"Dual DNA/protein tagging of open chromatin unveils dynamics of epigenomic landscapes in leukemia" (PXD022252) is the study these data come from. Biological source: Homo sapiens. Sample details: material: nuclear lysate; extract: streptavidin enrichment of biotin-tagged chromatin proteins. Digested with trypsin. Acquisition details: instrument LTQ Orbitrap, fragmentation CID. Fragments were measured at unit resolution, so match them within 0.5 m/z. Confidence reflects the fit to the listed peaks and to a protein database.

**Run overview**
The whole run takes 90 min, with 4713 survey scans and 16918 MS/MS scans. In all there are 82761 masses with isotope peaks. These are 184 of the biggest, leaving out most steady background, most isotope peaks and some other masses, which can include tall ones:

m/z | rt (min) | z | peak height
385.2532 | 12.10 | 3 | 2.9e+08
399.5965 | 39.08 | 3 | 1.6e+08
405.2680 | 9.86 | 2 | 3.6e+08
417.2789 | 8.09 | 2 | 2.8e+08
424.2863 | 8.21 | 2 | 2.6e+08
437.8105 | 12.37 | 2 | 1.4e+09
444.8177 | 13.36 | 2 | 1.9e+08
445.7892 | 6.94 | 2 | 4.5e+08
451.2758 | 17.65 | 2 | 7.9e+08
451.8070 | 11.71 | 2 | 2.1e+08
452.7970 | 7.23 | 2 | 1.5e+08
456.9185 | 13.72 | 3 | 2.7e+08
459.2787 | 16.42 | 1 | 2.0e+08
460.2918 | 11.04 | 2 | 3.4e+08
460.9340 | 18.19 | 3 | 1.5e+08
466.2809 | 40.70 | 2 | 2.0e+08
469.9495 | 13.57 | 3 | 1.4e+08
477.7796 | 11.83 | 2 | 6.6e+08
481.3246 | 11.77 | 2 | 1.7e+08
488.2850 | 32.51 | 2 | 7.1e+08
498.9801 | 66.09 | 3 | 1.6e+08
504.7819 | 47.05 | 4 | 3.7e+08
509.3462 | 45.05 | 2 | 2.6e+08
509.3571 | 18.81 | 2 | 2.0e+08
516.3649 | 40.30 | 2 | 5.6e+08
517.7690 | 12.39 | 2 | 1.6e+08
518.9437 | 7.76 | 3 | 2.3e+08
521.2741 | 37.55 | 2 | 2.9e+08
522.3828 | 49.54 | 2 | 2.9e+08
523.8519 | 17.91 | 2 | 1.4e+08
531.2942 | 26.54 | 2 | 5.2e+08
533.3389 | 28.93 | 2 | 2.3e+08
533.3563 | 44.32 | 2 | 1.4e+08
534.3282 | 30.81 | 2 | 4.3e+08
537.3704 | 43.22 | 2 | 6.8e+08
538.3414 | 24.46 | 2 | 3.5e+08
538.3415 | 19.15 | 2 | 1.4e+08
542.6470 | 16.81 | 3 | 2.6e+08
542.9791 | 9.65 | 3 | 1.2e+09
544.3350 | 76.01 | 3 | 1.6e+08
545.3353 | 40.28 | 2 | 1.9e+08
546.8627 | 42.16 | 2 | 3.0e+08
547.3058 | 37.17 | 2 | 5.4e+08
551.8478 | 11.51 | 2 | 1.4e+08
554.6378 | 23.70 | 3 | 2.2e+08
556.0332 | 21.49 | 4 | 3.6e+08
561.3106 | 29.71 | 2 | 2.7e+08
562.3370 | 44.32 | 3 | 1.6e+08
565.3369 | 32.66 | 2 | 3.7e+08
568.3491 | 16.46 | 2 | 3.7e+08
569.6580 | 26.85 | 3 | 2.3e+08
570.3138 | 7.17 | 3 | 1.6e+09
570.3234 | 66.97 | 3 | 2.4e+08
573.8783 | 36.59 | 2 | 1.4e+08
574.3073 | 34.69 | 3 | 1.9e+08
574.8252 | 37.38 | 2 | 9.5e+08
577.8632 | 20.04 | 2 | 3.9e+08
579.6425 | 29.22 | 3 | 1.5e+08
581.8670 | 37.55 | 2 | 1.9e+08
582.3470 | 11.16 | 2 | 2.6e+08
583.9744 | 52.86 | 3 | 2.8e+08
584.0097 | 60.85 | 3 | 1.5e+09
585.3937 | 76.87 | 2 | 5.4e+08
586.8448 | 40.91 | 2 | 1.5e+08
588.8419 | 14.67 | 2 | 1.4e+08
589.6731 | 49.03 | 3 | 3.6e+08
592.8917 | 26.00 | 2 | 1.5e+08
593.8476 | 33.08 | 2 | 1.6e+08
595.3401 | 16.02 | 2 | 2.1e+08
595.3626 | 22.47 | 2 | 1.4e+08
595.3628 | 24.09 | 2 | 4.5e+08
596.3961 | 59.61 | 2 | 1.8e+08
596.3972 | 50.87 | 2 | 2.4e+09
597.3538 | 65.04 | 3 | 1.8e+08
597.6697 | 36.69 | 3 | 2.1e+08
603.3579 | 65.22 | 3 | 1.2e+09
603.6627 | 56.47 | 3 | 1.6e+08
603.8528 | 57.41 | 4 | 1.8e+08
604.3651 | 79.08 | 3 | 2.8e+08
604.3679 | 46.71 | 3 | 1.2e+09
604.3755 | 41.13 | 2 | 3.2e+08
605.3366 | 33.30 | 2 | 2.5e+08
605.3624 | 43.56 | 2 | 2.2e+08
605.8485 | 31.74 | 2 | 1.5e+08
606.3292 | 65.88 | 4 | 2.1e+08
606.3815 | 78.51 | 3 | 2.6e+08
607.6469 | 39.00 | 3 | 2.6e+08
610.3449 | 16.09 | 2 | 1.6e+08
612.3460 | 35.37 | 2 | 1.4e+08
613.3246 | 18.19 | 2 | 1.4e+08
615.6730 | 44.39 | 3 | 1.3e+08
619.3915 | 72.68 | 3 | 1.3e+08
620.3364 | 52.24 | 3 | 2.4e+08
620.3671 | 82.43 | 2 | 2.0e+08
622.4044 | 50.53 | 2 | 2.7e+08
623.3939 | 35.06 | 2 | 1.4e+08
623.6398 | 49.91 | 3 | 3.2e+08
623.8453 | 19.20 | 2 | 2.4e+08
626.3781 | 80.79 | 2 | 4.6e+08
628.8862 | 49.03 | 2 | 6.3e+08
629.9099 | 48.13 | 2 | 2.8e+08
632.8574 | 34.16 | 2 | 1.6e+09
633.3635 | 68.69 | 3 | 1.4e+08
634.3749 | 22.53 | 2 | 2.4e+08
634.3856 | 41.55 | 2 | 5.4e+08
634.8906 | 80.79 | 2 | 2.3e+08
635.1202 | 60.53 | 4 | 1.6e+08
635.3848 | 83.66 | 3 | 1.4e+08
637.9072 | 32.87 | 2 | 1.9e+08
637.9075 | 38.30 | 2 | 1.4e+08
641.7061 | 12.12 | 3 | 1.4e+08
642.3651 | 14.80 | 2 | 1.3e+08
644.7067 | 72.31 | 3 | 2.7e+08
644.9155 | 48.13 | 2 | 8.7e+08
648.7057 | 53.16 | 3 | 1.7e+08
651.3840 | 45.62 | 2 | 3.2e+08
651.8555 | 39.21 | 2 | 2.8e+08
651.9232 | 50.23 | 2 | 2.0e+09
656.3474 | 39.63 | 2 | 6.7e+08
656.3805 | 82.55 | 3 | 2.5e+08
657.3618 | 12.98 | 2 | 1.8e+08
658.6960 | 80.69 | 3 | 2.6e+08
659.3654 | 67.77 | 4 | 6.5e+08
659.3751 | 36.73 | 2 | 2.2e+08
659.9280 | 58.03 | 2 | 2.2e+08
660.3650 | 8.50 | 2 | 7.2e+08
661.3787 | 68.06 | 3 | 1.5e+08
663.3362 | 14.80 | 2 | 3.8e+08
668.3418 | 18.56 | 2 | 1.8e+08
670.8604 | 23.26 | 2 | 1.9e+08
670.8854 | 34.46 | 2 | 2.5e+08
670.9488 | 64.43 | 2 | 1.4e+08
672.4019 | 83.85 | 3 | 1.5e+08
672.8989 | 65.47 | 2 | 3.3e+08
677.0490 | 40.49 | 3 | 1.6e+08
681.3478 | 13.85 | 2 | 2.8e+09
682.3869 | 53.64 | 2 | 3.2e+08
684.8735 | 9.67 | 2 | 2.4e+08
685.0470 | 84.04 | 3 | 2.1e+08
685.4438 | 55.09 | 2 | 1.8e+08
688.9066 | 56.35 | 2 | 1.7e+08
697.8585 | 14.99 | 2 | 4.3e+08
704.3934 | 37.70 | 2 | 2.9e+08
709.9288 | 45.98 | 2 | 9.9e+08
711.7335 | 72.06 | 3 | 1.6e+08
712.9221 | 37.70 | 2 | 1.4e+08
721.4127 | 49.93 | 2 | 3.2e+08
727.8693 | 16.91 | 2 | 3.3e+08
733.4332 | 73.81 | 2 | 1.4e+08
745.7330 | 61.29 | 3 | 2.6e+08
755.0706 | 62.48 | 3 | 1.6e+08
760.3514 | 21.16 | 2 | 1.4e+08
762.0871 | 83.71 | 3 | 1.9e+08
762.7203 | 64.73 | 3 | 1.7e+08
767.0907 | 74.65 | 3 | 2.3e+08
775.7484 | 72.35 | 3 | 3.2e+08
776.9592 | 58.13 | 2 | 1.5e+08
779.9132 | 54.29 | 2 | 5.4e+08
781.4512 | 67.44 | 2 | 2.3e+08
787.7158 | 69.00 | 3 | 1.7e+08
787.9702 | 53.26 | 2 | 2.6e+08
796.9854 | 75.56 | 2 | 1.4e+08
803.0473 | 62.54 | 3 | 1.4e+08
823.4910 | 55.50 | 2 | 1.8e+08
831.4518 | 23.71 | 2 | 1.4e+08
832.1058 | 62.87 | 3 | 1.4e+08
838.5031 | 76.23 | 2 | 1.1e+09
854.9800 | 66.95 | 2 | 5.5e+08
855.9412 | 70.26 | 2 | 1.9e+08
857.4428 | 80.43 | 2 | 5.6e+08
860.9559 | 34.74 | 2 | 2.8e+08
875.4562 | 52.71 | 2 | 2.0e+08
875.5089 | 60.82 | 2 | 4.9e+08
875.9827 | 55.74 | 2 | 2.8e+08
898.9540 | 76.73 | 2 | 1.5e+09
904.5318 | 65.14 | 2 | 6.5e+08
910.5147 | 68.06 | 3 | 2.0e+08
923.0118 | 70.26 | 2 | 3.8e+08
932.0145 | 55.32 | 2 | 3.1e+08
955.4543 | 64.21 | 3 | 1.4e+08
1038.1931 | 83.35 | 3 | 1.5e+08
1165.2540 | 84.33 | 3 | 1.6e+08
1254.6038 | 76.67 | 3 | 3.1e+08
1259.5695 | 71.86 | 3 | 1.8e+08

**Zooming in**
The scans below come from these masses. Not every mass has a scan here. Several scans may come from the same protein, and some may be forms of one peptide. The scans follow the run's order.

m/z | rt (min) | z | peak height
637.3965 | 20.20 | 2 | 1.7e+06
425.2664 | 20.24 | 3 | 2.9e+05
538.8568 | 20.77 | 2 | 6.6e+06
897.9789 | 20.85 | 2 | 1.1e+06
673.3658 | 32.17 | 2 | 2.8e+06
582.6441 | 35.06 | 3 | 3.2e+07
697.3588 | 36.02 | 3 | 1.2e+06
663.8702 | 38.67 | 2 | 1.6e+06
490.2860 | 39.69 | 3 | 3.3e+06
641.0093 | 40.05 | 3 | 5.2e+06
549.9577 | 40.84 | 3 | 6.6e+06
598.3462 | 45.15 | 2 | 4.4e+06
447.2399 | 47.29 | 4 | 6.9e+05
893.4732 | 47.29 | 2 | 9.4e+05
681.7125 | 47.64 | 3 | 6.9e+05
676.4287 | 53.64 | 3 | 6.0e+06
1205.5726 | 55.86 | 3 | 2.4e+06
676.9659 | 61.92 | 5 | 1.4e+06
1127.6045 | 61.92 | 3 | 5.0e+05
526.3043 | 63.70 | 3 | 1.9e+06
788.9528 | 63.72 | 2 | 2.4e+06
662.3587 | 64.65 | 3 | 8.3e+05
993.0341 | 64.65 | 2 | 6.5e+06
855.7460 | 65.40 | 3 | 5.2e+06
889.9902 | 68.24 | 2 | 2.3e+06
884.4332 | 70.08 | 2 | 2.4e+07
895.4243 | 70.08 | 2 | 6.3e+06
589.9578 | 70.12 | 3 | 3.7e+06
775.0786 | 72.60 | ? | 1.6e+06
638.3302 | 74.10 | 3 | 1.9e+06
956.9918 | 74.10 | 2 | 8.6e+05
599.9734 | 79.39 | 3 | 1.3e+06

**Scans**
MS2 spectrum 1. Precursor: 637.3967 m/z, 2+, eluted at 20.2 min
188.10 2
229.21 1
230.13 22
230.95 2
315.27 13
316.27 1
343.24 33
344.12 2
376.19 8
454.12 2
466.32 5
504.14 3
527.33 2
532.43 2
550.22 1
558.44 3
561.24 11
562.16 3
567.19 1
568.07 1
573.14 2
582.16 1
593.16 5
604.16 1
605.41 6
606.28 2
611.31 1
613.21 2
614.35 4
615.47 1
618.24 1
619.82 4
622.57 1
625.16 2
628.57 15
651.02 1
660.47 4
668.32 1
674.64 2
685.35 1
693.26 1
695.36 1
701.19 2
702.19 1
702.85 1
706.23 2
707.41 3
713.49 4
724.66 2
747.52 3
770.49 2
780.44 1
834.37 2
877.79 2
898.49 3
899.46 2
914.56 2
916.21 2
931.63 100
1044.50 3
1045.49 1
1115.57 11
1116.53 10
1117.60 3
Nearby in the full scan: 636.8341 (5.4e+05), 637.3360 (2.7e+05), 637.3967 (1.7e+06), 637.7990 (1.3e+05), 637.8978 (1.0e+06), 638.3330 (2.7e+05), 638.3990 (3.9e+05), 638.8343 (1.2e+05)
Rank 1: [TMT6plex]-LPSSVGQK[TMT6plex] 99%
Protein: DNA methyltransferase 1-associated protein 1 (DMAP1, Q9NPF5)
Annotated peaks:
- 376.19: y1
- 504.14: y2
- 561.24: y3
- 660.47: y4
- 747.52: y5
- 931.63: y7
- 466.32: y7++
- 343.24: b1
- 614.35: b4
- 713.49: b5
- 898.49: b7
- 914.56: y7-NH3
- 315.27: a1
- 628.57: parent-H2O++
- 562.16: y3 13C
- 615.47: b4 13C
- 899.46: b7 13C

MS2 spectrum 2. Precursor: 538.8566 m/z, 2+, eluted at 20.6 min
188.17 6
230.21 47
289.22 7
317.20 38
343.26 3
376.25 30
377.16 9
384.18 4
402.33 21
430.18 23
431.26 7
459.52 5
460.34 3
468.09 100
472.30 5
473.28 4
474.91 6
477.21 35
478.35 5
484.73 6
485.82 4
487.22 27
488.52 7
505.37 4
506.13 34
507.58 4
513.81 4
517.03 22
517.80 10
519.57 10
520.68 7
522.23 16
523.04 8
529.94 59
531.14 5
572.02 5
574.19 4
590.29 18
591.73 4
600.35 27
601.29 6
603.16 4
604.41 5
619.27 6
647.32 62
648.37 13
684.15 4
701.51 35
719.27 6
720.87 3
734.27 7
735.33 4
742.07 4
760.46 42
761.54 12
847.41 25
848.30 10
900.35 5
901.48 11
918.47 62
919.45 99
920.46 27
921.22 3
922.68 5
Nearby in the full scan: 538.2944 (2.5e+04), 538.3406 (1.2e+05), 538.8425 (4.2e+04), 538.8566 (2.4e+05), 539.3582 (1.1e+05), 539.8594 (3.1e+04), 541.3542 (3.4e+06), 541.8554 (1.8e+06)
Rank 1: unidentified

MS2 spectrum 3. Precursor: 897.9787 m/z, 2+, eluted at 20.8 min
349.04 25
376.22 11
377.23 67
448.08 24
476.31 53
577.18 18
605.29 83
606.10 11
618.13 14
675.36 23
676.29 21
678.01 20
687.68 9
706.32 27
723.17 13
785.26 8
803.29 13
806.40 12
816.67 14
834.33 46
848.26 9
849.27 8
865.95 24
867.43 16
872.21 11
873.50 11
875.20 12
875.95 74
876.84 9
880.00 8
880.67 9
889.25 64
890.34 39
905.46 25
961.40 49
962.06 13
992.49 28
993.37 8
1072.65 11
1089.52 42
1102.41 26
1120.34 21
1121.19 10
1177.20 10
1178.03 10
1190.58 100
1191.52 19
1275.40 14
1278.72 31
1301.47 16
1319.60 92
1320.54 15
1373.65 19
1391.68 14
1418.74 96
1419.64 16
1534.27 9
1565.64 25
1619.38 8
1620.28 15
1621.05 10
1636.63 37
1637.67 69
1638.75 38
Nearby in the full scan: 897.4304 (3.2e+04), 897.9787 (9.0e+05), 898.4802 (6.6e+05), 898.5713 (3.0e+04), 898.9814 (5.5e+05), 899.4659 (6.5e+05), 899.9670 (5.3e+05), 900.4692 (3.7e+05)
Rank 1: [TMT6plex]-FVETQASQGTLQTR 99%
Protein: DNA-dependent protein kinase catalytic subunit (PRKDC, P78527)
Annotated peaks:
- 675.36: y6
- 803.29: y7
- 961.40: y9
- 1089.52: y10
- 1190.58: y11
- 1319.60: y12
- 1418.74: y13
- 377.23: b1
- 476.31: b2
- 605.29: b3
- 706.32: b4
- 834.33: b5
- 905.46: b6
- 992.49: b7
- 1278.72: b10
- 1391.68: b11
- 785.26: y7-H2O
- 1373.65: b11-H2O
- 577.18: a3
- 806.40: a5
- 889.25: parent-H2O++
- 606.10: b3 13C
- 993.37: b7 13C
- 1191.52: y11 13C
- 1320.54: y12 13C
- 1419.64: y13 13C

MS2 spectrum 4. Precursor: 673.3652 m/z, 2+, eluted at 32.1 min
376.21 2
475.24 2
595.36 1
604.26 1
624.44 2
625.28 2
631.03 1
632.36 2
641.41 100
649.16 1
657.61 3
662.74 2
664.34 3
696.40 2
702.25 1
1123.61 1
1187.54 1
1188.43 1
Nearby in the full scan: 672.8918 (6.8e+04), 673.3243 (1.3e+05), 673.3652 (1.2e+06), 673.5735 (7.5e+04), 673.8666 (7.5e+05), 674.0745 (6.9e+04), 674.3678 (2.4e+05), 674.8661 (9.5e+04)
Rank 1: [TMT6plex]-SFMM[Oxidation]EVK[TMT6plex] 85% or [TMT6plex]-SFM[Oxidation]MEVK[TMT6plex] 5%
Same sequence; the site is what is uncertain.
Protein: E3 ubiquitin-protein ligase RBBP6 (RBBP6, Q7Z6E9)
Annotated peaks (first sequence):
- 376.21: y1
- 475.24: y2
- 604.26: y3
- 664.34: parent-H2O++

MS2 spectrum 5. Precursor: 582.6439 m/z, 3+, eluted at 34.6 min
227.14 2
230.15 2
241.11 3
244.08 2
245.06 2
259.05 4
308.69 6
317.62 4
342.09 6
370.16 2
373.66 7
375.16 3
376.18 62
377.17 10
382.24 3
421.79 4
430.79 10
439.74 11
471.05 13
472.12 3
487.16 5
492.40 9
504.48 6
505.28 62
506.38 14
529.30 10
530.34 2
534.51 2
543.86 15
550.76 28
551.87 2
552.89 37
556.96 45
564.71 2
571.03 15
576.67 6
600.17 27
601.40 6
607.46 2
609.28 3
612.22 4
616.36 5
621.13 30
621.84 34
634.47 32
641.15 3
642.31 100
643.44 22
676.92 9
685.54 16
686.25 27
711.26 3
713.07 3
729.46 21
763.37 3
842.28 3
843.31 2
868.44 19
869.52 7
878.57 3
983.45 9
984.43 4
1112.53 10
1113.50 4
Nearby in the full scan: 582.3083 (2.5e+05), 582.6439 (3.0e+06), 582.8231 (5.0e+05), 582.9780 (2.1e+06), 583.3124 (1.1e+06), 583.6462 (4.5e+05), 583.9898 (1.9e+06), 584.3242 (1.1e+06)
Rank 1: no confident match

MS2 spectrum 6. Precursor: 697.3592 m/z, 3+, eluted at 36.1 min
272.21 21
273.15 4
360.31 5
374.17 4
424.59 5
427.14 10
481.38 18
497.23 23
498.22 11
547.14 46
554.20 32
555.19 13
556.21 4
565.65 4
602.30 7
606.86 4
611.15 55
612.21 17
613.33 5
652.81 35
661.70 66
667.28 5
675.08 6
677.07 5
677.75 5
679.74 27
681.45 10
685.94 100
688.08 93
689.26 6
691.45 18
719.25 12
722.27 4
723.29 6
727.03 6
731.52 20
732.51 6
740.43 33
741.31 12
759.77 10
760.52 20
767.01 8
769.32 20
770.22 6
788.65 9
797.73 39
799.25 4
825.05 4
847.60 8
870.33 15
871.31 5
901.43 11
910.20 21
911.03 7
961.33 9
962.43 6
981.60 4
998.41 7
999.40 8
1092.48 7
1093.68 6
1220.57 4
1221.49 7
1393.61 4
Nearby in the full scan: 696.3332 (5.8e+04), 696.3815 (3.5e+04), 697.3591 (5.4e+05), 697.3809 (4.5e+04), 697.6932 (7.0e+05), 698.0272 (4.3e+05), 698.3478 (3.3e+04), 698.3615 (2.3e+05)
Rank 1: [TMT6plex]-TQFLQNMQTASGGPQPR 99%
Protein: Tubulin epsilon and delta complex protein 2 (TEDC2, Q7L2K0)
Annotated peaks:
- 272.21: y2
- 497.23: y4
- 554.20: y5
- 611.15: y6
- 769.32: y8
- 870.33: y9
- 998.41: y10
- 565.65: y11++
- 685.94: y13++
- 719.25: b4
- 961.33: b6
- 481.38: b6++
- 1092.48: b7
- 1220.57: b8
- 661.70: b9++
- 740.43: b11++
- 797.73: b13++
- 910.20: b15++
- 688.08: b10-H2O++
- 731.52: b11-H2O++
- 759.77: b12-H2O++
- 427.14: y9-NH3++ or y9-H2O++
- 652.81: b9-H2O++ or b9-NH3++
- 901.43: b15-H2O++ or b15-NH3++
- 691.45: parent-H2O+++
- 555.19: y5 13C
- 612.21: y6 13C
- 770.22: y8 13C
- 962.43: b6 13C
- 1093.68: b7 13C

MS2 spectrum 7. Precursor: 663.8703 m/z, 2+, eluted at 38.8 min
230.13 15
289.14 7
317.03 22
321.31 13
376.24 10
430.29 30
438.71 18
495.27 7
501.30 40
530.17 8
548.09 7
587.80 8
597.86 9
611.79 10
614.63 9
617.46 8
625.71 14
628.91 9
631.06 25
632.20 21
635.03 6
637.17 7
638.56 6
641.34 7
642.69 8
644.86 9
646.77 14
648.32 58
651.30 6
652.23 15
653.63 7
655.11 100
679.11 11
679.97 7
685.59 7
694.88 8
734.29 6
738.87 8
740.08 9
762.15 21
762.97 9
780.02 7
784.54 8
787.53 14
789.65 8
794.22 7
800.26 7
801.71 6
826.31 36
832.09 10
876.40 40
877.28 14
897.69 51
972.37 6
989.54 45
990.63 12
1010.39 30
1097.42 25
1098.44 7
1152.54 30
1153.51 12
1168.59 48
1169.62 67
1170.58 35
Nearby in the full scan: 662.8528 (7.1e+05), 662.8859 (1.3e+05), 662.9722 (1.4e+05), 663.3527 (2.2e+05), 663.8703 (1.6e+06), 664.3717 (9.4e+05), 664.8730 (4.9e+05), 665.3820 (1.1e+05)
Rank 1: [TMT6plex]-SLAFNNIYR 99%
Protein: DNA-dependent protein kinase catalytic subunit (PRKDC, P78527)
Annotated peaks:
- 826.31: y6
- 1010.39: y8
- 317.03: b1
- 430.29: b2
- 501.30: b3
- 648.32: b4
- 876.40: b6
- 989.54: b7
- 1152.54: b8
- 972.37: b7-NH3
- 289.14: a1
- 734.29: a5
- 655.11: parent-H2O++
- 877.28: b6 13C
- 990.63: b7 13C
- 1153.51: b8 13C

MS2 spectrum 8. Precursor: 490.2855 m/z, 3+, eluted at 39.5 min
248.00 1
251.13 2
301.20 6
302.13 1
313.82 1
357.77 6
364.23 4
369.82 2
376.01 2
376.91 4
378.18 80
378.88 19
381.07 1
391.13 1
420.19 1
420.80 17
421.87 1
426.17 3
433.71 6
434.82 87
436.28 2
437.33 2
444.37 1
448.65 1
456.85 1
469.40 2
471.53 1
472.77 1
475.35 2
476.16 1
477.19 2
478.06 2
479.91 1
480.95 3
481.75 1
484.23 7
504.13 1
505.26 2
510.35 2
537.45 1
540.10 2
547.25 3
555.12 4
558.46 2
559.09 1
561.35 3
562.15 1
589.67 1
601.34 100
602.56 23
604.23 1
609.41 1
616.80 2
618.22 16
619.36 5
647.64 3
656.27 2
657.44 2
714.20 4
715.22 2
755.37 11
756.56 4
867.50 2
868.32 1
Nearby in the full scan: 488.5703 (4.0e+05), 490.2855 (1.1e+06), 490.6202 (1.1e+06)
Rank 1: [TMT6plex]-DQQIHLEK[TMT6plex] 75% or [TMT6plex]-DQQLHIEK[TMT6plex] 15%
The sequence fits with Ile and with Leu.
Protein: Tubulin epsilon and delta complex protein 2 (TEDC2, Q7L2K0) (or a close relative)
Annotated peaks (first sequence):
- 618.22: y3
- 755.37: y4
- 378.18: y4++
- 434.82: y5++
- 601.34: b3
- 714.20: b4
- 357.77: b4++
- 547.25: b7++
- 619.36: y3 13C
- 715.22: b4 13C
- 756.56: y4 13C

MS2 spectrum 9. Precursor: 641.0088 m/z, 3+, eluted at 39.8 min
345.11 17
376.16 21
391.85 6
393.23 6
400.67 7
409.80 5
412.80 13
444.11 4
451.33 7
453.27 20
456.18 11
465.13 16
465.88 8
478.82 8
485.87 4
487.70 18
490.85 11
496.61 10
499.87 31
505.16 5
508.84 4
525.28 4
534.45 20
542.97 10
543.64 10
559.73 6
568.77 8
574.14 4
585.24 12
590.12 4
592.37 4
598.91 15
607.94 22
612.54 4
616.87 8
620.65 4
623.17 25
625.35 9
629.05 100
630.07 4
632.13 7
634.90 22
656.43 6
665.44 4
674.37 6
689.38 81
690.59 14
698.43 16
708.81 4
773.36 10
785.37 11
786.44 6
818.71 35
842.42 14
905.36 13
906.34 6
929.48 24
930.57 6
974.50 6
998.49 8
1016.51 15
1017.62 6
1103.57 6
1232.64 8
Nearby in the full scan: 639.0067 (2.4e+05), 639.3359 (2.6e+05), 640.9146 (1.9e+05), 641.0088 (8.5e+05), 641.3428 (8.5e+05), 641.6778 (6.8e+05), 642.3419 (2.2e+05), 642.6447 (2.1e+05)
Rank 1: [TMT6plex]-ILELSGSSSEDS[Dehydrated]EK[TMT6plex] 45% or [TMT6plex]-ILELSGSSSED[Dehydrated]SEK[TMT6plex] 40% or [TMT6plex]-ILELSGSSSEDSE[Dehydrated]K[TMT6plex] 5%
Same sequence; the site is what is uncertain.
Protein: DNA-dependent protein kinase catalytic subunit (PRKDC, P78527)
Annotated peaks (first sequence):
- 376.16: y1
- 505.16: y2
- 574.14: y3
- 689.38: y4
- 345.11: y4++
- 409.80: y5++
- 905.36: y6
- 453.27: y6++
- 496.61: y7++
- 568.77: y9++
- 585.24: b3
- 698.43: b4
- 785.37: b5
- 842.42: b6
- 929.48: b7
- 465.13: b7++
- 1016.51: b8
- 508.84: b8++
- 1103.57: b9
- 1232.64: b10
- 616.87: b10++
- 674.37: b11++
- 708.81: b12++
- 773.36: b13++
- 487.70: y7-H2O++
- 559.73: y9-H2O++
- 998.49: b8-H2O
- 499.87: b8-H2O++
- 607.94: b10-H2O++
- 665.44: b11-H2O++
- 456.18: b2 or b7-H2O++
- 634.90: parent-H2O+++
- 786.44: b5 13C
- 906.34: y6 13C
- 930.57: b7 13C
- 1017.62: b8 13C

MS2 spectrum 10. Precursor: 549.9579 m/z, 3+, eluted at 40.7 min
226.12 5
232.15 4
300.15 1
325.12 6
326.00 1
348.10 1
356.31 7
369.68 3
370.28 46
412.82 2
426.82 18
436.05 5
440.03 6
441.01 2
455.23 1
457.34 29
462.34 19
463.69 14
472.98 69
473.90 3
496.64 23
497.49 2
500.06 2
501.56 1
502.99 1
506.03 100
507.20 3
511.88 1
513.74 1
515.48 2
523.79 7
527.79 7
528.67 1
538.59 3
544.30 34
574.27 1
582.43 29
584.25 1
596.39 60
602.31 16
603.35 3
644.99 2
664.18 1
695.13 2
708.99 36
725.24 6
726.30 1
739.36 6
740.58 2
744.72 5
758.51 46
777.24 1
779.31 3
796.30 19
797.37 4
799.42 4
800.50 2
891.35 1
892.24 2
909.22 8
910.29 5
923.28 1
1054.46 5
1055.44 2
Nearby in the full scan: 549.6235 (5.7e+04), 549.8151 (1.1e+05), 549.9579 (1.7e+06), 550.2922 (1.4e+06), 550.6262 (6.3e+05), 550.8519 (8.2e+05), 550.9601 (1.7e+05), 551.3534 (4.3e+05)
Rank 1: [TMT6plex]-WSVHIAMHPQVN 99%
Protein: Fascin (FSCN1, Q16658)
Annotated peaks:
- 232.15: y2
- 457.34: y4
- 725.24: y6
- 796.30: y7
- 909.22: y8
- 523.79: y9++
- 602.31: b3
- 739.36: b4
- 370.28: b4++
- 426.82: b5++
- 462.34: b6++
- 1054.46: b7
- 527.79: b7++
- 596.39: b8++
- 644.99: b9++
- 708.99: b10++
- 472.98: b10+++
- 758.51: b11++
- 506.03: b11+++
- 779.31: y7-NH3
- 544.30: parent-H2O+++
- 603.35: b3 13C
- 726.30: y6 13C
- 797.37: y7 13C
- 910.29: y8 13C
- 1055.44: b7 13C

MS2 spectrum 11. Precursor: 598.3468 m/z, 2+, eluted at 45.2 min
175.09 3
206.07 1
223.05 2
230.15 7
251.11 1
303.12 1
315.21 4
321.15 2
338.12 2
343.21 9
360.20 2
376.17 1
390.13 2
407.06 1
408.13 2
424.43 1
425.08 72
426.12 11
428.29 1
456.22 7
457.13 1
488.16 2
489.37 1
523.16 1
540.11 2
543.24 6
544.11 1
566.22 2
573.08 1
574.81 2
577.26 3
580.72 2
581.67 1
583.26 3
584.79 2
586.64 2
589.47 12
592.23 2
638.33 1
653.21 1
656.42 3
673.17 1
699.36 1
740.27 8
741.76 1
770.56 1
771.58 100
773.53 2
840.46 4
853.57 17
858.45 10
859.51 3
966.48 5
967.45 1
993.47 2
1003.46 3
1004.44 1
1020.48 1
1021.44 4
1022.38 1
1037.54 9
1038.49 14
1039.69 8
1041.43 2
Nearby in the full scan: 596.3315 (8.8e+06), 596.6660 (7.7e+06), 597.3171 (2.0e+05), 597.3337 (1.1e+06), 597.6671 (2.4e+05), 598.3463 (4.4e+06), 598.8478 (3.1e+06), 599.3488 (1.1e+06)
Rank 1: [TMT6plex]-LLSLDSYR 99%
Protein: Procollagen-lysine,2-oxoglutarate 5-dioxygenase 1 (PLOD1, Q02809)
Annotated peaks:
- 175.09: y1
- 338.12: y2
- 425.08: y3
- 740.27: y6
- 853.57: y7
- 343.21: b1
- 456.22: b2
- 543.24: b3
- 656.42: b4
- 771.58: b5
- 858.45: b6
- 1021.44: b7
- 321.15: y2-NH3
- 408.13: y3-NH3
- 840.46: b6-H2O
- 1003.46: b7-H2O
- 315.21: a1
- 589.47: parent-H2O++
- 426.12: y3 13C
- 457.13: b2 13C
- 544.11: b3 13C
- 859.51: b6 13C
- 1004.44: b7-H2O 13C
- 1022.38: b7 13C

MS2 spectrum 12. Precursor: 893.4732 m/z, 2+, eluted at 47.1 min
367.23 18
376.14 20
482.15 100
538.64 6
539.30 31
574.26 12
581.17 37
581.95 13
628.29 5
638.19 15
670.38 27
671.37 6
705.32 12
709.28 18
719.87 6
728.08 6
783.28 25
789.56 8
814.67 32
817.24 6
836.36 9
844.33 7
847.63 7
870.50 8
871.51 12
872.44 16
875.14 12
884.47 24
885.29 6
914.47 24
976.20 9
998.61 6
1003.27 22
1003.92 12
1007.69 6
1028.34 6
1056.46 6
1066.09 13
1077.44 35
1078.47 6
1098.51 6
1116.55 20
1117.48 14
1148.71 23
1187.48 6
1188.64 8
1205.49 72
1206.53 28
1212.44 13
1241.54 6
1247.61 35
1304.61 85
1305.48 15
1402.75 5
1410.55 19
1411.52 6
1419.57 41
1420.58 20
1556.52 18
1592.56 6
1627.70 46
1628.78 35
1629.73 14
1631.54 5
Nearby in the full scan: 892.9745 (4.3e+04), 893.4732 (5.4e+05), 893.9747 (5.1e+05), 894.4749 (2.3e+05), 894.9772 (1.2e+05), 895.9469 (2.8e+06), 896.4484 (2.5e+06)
Rank 1: [TMT6plex]-HDVGAYMLMYK[TMT6plex] 99%
Protein: DNA-dependent protein kinase catalytic subunit (PRKDC, P78527)
Annotated peaks:
- 376.14: y1
- 539.30: y2
- 670.38: y3
- 783.28: y4
- 914.47: y5
- 1077.44: y6
- 1148.71: y7
- 1205.49: y8
- 1304.61: y9
- 1419.57: y10
- 367.23: b1
- 482.15: b2
- 581.17: b3
- 638.19: b4
- 709.28: b5
- 872.44: b6
- 1003.27: b7
- 1116.55: b8
- 1247.61: b9
- 1410.55: b10
- 1187.48: y8-H2O
- 1188.64: y8-NH3
- 1402.75: y10-NH3
- 1098.51: b8-H2O
- 844.33: a6
- 884.47: parent-H2O++
- 671.37: y3 13C
- 1078.47: y6 13C
- 1117.48: b8 13C
- 1206.53: y8 13C
- 1305.48: y9 13C
- 1411.52: b10 13C
- 1420.58: y10 13C

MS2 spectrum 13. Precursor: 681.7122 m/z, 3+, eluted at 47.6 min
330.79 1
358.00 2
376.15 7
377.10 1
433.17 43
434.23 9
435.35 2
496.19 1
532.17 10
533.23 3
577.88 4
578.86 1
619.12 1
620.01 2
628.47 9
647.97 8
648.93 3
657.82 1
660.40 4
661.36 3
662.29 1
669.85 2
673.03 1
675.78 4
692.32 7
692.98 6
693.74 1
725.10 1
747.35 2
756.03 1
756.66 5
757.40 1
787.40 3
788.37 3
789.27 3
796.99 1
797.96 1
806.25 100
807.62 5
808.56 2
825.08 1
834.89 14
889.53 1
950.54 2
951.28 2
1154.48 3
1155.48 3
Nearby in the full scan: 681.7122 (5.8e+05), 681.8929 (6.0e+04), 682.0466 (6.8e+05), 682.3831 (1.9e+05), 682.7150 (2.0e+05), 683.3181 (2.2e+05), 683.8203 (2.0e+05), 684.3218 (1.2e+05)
Rank 1: [TMT6plex]-VSANSVYGFTGAQVGK[TMT6plex] 99%
Protein: DNA polymerase delta catalytic subunit (POLD1, P28340)
Annotated peaks:
- 376.15: y1
- 433.17: y2
- 532.17: y3
- 660.40: y4
- 788.37: y6
- 787.40: b6
- 950.54: b7
- 1154.48: b9
- 577.88: b9++
- 628.47: b10++
- 692.32: b12++
- 806.25: b14++
- 834.89: b15++
- 647.97: b11-H2O++
- 747.35: b13-H2O++
- 675.78: parent-H2O+++
- 377.10: y1 13C
- 434.23: y2 13C
- 533.23: y3 13C
- 1155.48: b9 13C

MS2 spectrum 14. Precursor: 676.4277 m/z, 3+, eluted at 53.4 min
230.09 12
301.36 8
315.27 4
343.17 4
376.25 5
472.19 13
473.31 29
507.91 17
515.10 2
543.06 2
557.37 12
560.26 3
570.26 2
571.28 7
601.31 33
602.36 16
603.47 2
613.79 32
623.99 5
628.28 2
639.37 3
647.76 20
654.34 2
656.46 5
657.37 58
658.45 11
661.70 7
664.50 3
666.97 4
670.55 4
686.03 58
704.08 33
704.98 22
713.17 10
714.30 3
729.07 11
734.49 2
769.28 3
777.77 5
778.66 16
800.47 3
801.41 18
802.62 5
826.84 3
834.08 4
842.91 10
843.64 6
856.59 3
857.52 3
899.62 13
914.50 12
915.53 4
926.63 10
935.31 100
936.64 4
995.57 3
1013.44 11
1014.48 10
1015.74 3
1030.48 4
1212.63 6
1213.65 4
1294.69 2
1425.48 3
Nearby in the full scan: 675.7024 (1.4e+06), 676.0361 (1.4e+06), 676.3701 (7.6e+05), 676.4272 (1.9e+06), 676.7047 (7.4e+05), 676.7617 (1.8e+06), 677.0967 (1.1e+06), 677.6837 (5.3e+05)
Rank 1: [TMT6plex]-LEVTEIVK[TMT6plex]PSPK[TMT6plex] 99%
Protein: E3 ubiquitin-protein ligase RBBP6 (RBBP6, Q7Z6E9)
Annotated peaks:
- 376.25: y1
- 473.31: y2
- 560.26: y3
- 657.37: y4
- 557.37: y6++
- 613.79: y7++
- 729.07: y9++
- 778.66: y10++
- 842.91: y11++
- 343.17: b1
- 472.19: b2
- 571.28: b3
- 801.41: b5
- 914.50: b6
- 1013.44: b7
- 686.03: b8++
- 734.49: b9++
- 639.37: y4-H2O
- 834.08: y11-H2O++
- 654.34: b4-H2O
- 995.57: b7-H2O
- 315.27: a1
- 658.45: y4 13C
- 915.53: b6 13C

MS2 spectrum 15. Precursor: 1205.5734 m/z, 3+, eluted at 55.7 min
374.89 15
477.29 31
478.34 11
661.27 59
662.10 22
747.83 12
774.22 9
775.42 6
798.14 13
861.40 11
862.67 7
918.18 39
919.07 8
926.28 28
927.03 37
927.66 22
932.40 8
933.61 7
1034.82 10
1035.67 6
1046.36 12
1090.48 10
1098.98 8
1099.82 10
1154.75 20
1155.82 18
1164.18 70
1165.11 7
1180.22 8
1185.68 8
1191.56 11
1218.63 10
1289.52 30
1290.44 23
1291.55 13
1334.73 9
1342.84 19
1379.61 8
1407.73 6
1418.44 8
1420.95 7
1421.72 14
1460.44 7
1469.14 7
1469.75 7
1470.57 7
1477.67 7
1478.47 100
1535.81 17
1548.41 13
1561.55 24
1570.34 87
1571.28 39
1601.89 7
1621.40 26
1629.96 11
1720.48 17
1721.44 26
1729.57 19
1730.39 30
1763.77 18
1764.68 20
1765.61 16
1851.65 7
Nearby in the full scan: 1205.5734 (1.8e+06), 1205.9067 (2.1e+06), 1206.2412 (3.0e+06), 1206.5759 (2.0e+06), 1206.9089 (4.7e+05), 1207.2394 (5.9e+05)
Rank 1: [TMT6plex]-QGMDLSANQDEETDQETFQLEIDRDTK[TMT6plex] 99%
Protein: Fascin (FSCN1, Q16658)
Annotated peaks:
- 477.29: y2
- 374.89: y4++
- 1218.63: y8
- 798.14: y11++
- 862.67: y12++
- 926.28: y13++
- 1034.82: y15++
- 1098.98: y16++
- 1420.95: y22++
- 1477.67: y23++
- 661.27: b4
- 861.40: b6
- 932.40: b7
- 1046.36: b8
- 1289.52: b10
- 1418.44: b11
- 1763.77: b14
- 1154.75: y17-H2O++
- 774.22: b5 or b12++
- 1090.48: y16-NH3++ or y16-H2O++
- 478.34: y2 13C
- 662.10: b4 13C
- 1290.44: b10 13C
- 1764.68: b14 13C

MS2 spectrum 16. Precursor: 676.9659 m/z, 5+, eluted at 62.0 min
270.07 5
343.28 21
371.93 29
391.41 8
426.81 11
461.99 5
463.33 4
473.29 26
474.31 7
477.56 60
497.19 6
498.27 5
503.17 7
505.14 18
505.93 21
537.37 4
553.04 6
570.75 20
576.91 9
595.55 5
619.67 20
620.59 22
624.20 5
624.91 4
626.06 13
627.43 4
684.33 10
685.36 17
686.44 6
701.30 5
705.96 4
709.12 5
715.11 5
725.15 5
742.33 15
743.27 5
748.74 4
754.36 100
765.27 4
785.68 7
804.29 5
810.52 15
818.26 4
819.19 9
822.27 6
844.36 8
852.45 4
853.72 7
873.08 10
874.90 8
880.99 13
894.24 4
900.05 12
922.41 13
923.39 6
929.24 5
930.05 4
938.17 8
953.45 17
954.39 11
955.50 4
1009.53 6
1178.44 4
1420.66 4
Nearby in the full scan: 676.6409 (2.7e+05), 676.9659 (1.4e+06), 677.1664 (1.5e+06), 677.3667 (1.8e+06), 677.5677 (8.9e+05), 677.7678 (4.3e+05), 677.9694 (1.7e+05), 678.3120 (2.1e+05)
Rank 1: [TMT6plex]-AGVLGGPATPASGPGPASAEPAVTEPGLGPDPK[TMT6plex] 90%
Protein: DNA methyltransferase 1-associated protein 1 (DMAP1, Q9NPF5)
Annotated peaks:
- 473.29: y2
- 685.36: y4
- 343.28: y4++
- 742.33: y5
- 371.93: y5++
- 1009.53: y8
- 505.14: y8++
- 620.59: y10++
- 754.36: y13++
- 627.43: b5
- 684.33: b6
- 852.45: b8
- 426.81: b8++
- 953.45: b9
- 477.56: b9++
- 938.17: b20++
- 474.31: y2 13C
- 686.44: y4 13C
- 743.27: y5 13C
- 954.39: b9 13C

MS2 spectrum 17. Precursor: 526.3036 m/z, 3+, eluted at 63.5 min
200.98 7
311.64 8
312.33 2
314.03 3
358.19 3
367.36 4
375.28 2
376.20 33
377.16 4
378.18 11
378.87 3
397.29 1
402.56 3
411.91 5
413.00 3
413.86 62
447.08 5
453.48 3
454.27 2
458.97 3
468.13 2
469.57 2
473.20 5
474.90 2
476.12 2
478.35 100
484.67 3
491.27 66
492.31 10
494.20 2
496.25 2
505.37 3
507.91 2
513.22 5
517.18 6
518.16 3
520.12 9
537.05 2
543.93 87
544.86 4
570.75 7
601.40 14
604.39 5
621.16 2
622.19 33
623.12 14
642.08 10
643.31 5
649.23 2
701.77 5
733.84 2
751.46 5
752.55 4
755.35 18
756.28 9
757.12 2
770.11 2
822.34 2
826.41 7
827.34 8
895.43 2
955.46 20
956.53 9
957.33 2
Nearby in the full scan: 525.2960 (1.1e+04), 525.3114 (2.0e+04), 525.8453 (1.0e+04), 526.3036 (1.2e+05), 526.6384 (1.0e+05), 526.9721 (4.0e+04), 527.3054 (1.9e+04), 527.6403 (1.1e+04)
Rank 1: [TMT6plex]-EVALLAEMDK[TMT6plex] 99%
Protein: Spermatogenesis-associated serine-rich protein 2 (SPATS2, Q86XZ4)
Annotated peaks:
- 376.20: y1
- 491.27: y2
- 622.19: y3
- 751.46: y4
- 822.34: y5
- 411.91: y5++
- 468.13: y6++
- 642.08: b4
- 755.35: b5
- 378.18: b5++
- 826.41: b6
- 413.86: b6++
- 955.46: b7
- 478.35: b7++
- 543.93: b8++
- 601.40: b9++
- 358.19: y1-H2O
- 473.20: y2-H2O
- 520.12: parent-H2O+++
- 377.16: y1 13C
- 492.31: y2 13C
- 623.12: y3 13C
- 756.28: b5 13C
- 956.53: b7 13C

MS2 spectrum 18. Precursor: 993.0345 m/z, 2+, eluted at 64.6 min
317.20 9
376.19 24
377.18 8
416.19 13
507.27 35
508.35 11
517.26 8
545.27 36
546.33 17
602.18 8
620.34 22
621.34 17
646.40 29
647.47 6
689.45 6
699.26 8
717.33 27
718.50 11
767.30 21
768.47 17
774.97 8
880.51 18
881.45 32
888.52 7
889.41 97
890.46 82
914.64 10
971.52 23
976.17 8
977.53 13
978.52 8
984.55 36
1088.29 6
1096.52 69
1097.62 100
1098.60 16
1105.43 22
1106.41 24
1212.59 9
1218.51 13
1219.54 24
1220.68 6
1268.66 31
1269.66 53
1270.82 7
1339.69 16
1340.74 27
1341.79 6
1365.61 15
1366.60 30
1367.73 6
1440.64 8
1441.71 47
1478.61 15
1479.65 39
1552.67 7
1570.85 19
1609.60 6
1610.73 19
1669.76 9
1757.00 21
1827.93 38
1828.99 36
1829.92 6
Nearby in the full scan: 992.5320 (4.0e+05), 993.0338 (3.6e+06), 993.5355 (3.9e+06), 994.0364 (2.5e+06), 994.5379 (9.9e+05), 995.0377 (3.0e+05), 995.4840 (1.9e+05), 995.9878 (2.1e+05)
Rank 1: [TMT6plex]-SVETAGDSELFLMK[TMT6plex] 99%
Protein: Fascin (FSCN1, Q16658)
Annotated peaks:
- 376.19: y1
- 507.27: y2
- 620.34: y3
- 767.30: y4
- 880.51: y5
- 1096.52: y7
- 1268.66: y9
- 1339.69: y10
- 1440.64: y11
- 317.20: b1
- 416.19: b2
- 545.27: b3
- 646.40: b4
- 717.33: b5
- 889.41: b7
- 1105.43: b9
- 1218.51: b10
- 1365.61: b11
- 1478.61: b12
- 1609.60: b13
- 1552.67: y12-NH3
- 699.26: b5-H2O
- 517.26: a3
- 689.45: a5
- 377.18: y1 13C
- 508.35: y2 13C
- 546.33: b3 13C
- 647.47: b4 13C
- 718.50: b5 13C

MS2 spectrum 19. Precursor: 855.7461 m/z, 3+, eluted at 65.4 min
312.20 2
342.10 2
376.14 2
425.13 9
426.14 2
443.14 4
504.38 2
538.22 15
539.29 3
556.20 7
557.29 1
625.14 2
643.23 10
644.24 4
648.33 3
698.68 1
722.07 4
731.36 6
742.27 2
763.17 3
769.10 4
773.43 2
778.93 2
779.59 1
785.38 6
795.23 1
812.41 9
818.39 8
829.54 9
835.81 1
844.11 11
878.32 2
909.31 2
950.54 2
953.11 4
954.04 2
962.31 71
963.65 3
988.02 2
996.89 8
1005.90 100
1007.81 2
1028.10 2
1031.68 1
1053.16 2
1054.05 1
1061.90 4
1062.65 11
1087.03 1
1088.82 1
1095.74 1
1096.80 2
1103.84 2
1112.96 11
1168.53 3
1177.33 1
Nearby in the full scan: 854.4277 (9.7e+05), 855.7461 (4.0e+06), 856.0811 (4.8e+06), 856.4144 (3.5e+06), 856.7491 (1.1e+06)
Rank 1: [Acetyl]-AVETLSPDWEFDRVDDGSQK[TMT6plex] 99%
Protein: WASH complex subunit 4 (WASHC4, Q2M389)
Annotated peaks:
- 376.14: y1
- 648.33: y4
- 878.32: y6
- 962.31: y14++
- 1005.90: y15++
- 1061.90: y16++
- 1112.96: y17++
- 818.39: y19+++
- 443.14: b4
- 556.20: b5
- 643.23: b6
- 844.11: b14++
- 425.13: b4-H2O
- 538.22: b5-H2O
- 812.41: y19-H2O+++ or y19-NH3+++
- 996.89: y15-NH3++ or y15-H2O++
- 426.14: b4-H2O 13C
- 539.29: b5-H2O 13C
- 557.29: b5 13C
- 644.24: b6 13C

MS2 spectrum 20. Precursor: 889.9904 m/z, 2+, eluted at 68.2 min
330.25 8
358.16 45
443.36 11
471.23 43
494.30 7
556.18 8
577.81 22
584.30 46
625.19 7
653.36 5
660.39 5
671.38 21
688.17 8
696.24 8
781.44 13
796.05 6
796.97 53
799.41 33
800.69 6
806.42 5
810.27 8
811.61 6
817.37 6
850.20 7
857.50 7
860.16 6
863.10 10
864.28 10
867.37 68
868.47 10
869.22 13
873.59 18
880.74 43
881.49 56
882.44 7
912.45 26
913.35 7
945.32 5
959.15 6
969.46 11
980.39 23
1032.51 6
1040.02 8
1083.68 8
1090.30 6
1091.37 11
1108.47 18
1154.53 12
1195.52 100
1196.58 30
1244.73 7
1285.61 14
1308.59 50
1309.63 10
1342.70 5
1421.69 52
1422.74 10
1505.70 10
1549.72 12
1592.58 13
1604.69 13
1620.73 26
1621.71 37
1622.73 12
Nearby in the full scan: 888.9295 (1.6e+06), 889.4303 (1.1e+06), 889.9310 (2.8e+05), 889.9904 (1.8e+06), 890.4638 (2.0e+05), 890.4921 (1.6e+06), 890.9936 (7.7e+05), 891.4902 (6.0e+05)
Rank 1: [TMT6plex]-QLISQIGNAMGYVR 99%
Protein: WASH complex subunit 4 (WASHC4, Q2M389)
Annotated peaks:
- 494.30: y4
- 625.19: y5
- 696.24: y6
- 810.27: y7
- 867.37: y8
- 980.39: y9
- 1108.47: y10
- 1195.52: y11
- 1308.59: y12
- 1421.69: y13
- 358.16: b1
- 471.23: b2
- 584.30: b3
- 671.38: b4
- 799.41: b5
- 912.45: b6
- 969.46: b7
- 1083.68: b8
- 1154.53: b9
- 1285.61: b10
- 1342.70: b11
- 1505.70: b12
- 1604.69: b13
- 1091.37: y10-NH3
- 653.36: b4-H2O
- 781.44: b5-H2O
- 330.25: a1
- 443.36: a2
- 556.18: a3
- 880.74: parent-H2O++
- 868.47: y8 13C
- 913.35: b6 13C
- 1196.58: y11 13C
- 1309.63: y12 13C
- 1422.74: y13 13C

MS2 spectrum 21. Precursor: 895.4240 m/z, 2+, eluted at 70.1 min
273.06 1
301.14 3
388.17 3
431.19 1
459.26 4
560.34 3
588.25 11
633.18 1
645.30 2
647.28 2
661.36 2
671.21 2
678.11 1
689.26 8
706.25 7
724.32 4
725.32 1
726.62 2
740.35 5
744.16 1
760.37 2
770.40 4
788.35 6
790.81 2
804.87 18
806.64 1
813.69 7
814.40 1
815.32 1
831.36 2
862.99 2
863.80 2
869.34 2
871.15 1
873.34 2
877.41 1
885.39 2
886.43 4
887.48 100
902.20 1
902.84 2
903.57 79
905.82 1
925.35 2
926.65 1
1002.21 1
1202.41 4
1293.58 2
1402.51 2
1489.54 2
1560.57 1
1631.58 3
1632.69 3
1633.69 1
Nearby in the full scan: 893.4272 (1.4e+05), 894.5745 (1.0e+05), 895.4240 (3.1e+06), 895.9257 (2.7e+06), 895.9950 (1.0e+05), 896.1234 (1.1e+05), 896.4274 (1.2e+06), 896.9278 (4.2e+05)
Rank 1: no confident match

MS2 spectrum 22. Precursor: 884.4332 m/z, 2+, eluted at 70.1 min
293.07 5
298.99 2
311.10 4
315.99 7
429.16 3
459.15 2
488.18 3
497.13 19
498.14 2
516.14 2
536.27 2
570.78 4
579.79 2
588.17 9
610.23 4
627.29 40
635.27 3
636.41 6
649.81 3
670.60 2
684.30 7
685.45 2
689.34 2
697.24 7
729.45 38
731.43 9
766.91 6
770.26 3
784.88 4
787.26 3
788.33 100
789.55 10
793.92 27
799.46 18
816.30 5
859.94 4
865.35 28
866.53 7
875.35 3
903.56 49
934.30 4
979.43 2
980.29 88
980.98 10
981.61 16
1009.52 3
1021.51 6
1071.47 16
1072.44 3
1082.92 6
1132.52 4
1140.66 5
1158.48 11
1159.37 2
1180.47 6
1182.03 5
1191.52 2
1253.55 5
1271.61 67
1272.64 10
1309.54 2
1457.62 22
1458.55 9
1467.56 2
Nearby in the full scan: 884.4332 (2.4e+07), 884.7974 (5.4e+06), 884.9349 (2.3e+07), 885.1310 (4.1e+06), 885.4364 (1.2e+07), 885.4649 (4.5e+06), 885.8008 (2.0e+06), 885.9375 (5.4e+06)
Rank 1: [TMT6plex]-ASAETVDPASLWEY 99%
Protein: Fascin (FSCN1, Q16658)
Annotated peaks:
- 311.10: y2
- 497.13: y3
- 610.23: y4
- 697.24: y5
- 865.35: y7
- 980.29: y8
- 1180.47: y10
- 1309.54: y11
- 1467.56: y13
- 459.15: b3
- 588.17: b4
- 689.34: b5
- 788.33: b6
- 903.56: b7
- 1071.47: b9
- 1158.48: b10
- 1271.61: b11
- 1457.62: b12
- 293.07: y2-H2O
- 770.26: b6-H2O
- 1253.55: b11-H2O
- 498.14: y3 13C
- 866.53: y7 13C
- 1072.44: b9 13C
- 1159.37: b10 13C
- 1272.64: b11 13C
- 1458.55: b12 13C

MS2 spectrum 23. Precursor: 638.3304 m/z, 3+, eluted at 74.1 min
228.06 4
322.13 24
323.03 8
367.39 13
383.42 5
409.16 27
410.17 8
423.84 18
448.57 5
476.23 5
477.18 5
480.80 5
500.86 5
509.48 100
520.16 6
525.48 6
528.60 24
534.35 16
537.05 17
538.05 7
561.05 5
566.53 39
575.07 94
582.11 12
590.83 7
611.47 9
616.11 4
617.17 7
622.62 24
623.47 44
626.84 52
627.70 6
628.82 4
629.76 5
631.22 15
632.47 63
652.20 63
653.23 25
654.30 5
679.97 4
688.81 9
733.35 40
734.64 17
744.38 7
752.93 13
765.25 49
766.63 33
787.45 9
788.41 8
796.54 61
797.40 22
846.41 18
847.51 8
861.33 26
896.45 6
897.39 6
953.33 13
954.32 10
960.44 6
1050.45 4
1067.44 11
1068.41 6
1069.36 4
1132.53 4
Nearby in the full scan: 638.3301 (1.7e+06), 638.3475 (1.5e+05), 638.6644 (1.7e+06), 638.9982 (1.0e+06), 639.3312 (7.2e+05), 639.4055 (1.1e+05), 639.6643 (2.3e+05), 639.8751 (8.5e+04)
Rank 1: [TMT6plex]-M[Oxidation]VSAVLNGMLDQSFR 99%
Protein: DNA-dependent protein kinase catalytic subunit (PRKDC, P78527)
Annotated peaks:
- 322.13: y2
- 409.16: y3
- 537.05: y4
- 652.20: y5
- 765.25: y6
- 896.45: y7
- 448.57: y7++
- 953.33: y8
- 477.18: y8++
- 1067.44: y9
- 534.35: y9++
- 590.83: y10++
- 476.23: b2
- 733.35: b5
- 846.41: b6
- 423.84: b6++
- 960.44: b7
- 480.80: b7++
- 509.48: b8++
- 575.07: b9++
- 688.81: b11++
- 752.93: b12++
- 796.54: b13++
- 520.16: y4-NH3
- 787.45: b13-H2O++
- 631.22: b10++ or y11-H2O++
- 861.33: b14-H2O++ or b14-NH3++
- 632.47: parent-H2O+++
- 410.17: y3 13C
- 538.05: y4 13C
- 653.23: y5 13C
- 847.51: b6 13C
- 954.32: y8 13C
- 1068.41: y9 13C

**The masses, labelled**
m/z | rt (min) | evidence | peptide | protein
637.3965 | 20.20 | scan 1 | [TMT6plex]-LPSSVGQK[TMT6plex] | DMAP1
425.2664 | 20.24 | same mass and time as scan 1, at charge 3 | [TMT6plex]-LPSSVGQK[TMT6plex] | DMAP1
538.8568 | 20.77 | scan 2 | unknown | -
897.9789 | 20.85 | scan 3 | [TMT6plex]-FVETQASQGTLQTR | PRKDC
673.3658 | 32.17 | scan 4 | [TMT6plex]-SFMM[Oxidation]EVK[TMT6plex] (site uncertain) | RBBP6
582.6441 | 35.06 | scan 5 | unknown | -
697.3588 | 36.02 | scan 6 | [TMT6plex]-TQFLQNMQTASGGPQPR | TEDC2
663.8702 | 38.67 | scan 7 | [TMT6plex]-SLAFNNIYR | PRKDC
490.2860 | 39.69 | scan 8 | [TMT6plex]-DQQIHLEK[TMT6plex] (I or L uncertain) | TEDC2 (or a close relative)
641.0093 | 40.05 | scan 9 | [TMT6plex]-ILELSGSSSEDS[Dehydrated]EK[TMT6plex] (site uncertain) | PRKDC
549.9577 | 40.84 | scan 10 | [TMT6plex]-WSVHIAMHPQVN | FSCN1
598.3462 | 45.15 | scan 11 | [TMT6plex]-LLSLDSYR | PLOD1
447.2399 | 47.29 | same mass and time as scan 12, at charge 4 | [TMT6plex]-HDVGAYMLMYK[TMT6plex] | PRKDC
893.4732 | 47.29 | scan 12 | [TMT6plex]-HDVGAYMLMYK[TMT6plex] | PRKDC
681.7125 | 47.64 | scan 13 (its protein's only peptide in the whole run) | [TMT6plex]-VSANSVYGFTGAQVGK[TMT6plex] | POLD1 (rests on one peptide)
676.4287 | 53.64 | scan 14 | [TMT6plex]-LEVTEIVK[TMT6plex]PSPK[TMT6plex] | RBBP6
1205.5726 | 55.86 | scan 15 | [TMT6plex]-QGMDLSANQDEETDQETFQLEIDRDTK[TMT6plex] | FSCN1
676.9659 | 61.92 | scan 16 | [TMT6plex]-AGVLGGPATPASGPGPASAEPAVTEPGLGPDPK[TMT6plex] | DMAP1
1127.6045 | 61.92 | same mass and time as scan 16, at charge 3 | [TMT6plex]-AGVLGGPATPASGPGPASAEPAVTEPGLGPDPK[TMT6plex] | DMAP1
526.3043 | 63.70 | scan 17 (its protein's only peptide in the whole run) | [TMT6plex]-EVALLAEMDK[TMT6plex] | SPATS2 (rests on one peptide)
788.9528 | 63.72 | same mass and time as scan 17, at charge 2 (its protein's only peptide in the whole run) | [TMT6plex]-EVALLAEMDK[TMT6plex] | SPATS2 (rests on one peptide)
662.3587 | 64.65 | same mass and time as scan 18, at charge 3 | [TMT6plex]-SVETAGDSELFLMK[TMT6plex] | FSCN1
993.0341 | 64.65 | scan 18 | [TMT6plex]-SVETAGDSELFLMK[TMT6plex] | FSCN1
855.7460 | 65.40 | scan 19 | [Acetyl]-AVETLSPDWEFDRVDDGSQK[TMT6plex] | WASHC4
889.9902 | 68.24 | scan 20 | [TMT6plex]-QLISQIGNAMGYVR | WASHC4
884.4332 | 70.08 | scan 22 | [TMT6plex]-ASAETVDPASLWEY | FSCN1
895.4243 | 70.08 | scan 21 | unknown | -
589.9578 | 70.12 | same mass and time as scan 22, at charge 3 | [TMT6plex]-ASAETVDPASLWEY | FSCN1
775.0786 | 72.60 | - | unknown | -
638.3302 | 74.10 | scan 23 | [TMT6plex]-M[Oxidation]VSAVLNGMLDQSFR | PRKDC
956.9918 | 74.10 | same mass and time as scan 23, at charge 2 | [TMT6plex]-M[Oxidation]VSAVLNGMLDQSFR | PRKDC
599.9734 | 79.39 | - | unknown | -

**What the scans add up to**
- Scans 1 and 16: 2 peptides of DNA methyltransferase 1-associated protein 1 (DMAP1, Q9NPF5). These scans cover residues 329-336 and 401-433 of its 467 residues.
- Scans 3, 7, 9, 12 and 23: 5 peptides of DNA-dependent protein kinase catalytic subunit (PRKDC, P78527). These scans cover residues 1079-1087, 1592-1606, 2606-2619, 3359-3372 and 3850-3860 of its 4128 residues.
- Scans 4 and 14: 2 peptides of E3 ubiquitin-protein ligase RBBP6 (RBBP6, Q7Z6E9). These scans cover residues 197-203 and 1170-1181 of its 1792 residues.
- Scans 6 and 8: 2 peptides of Tubulin epsilon and delta complex protein 2 (TEDC2, Q7L2K0). These scans cover residues 241-257 and 378-385 of its 433 residues. 1 of the peptides could also come from a close relative.
- Scans 10, 15, 18 and 22: 4 peptides of Fascin (FSCN1, Q16658). These scans cover residues 132-143, 277-303, 366-379 and 480-493 of its 493 residues.
- Scans 19 and 20: 2 peptides of WASH complex subunit 4 (WASHC4, Q2M389). These scans cover residues 2-21 and 914-927 of its 1173 residues.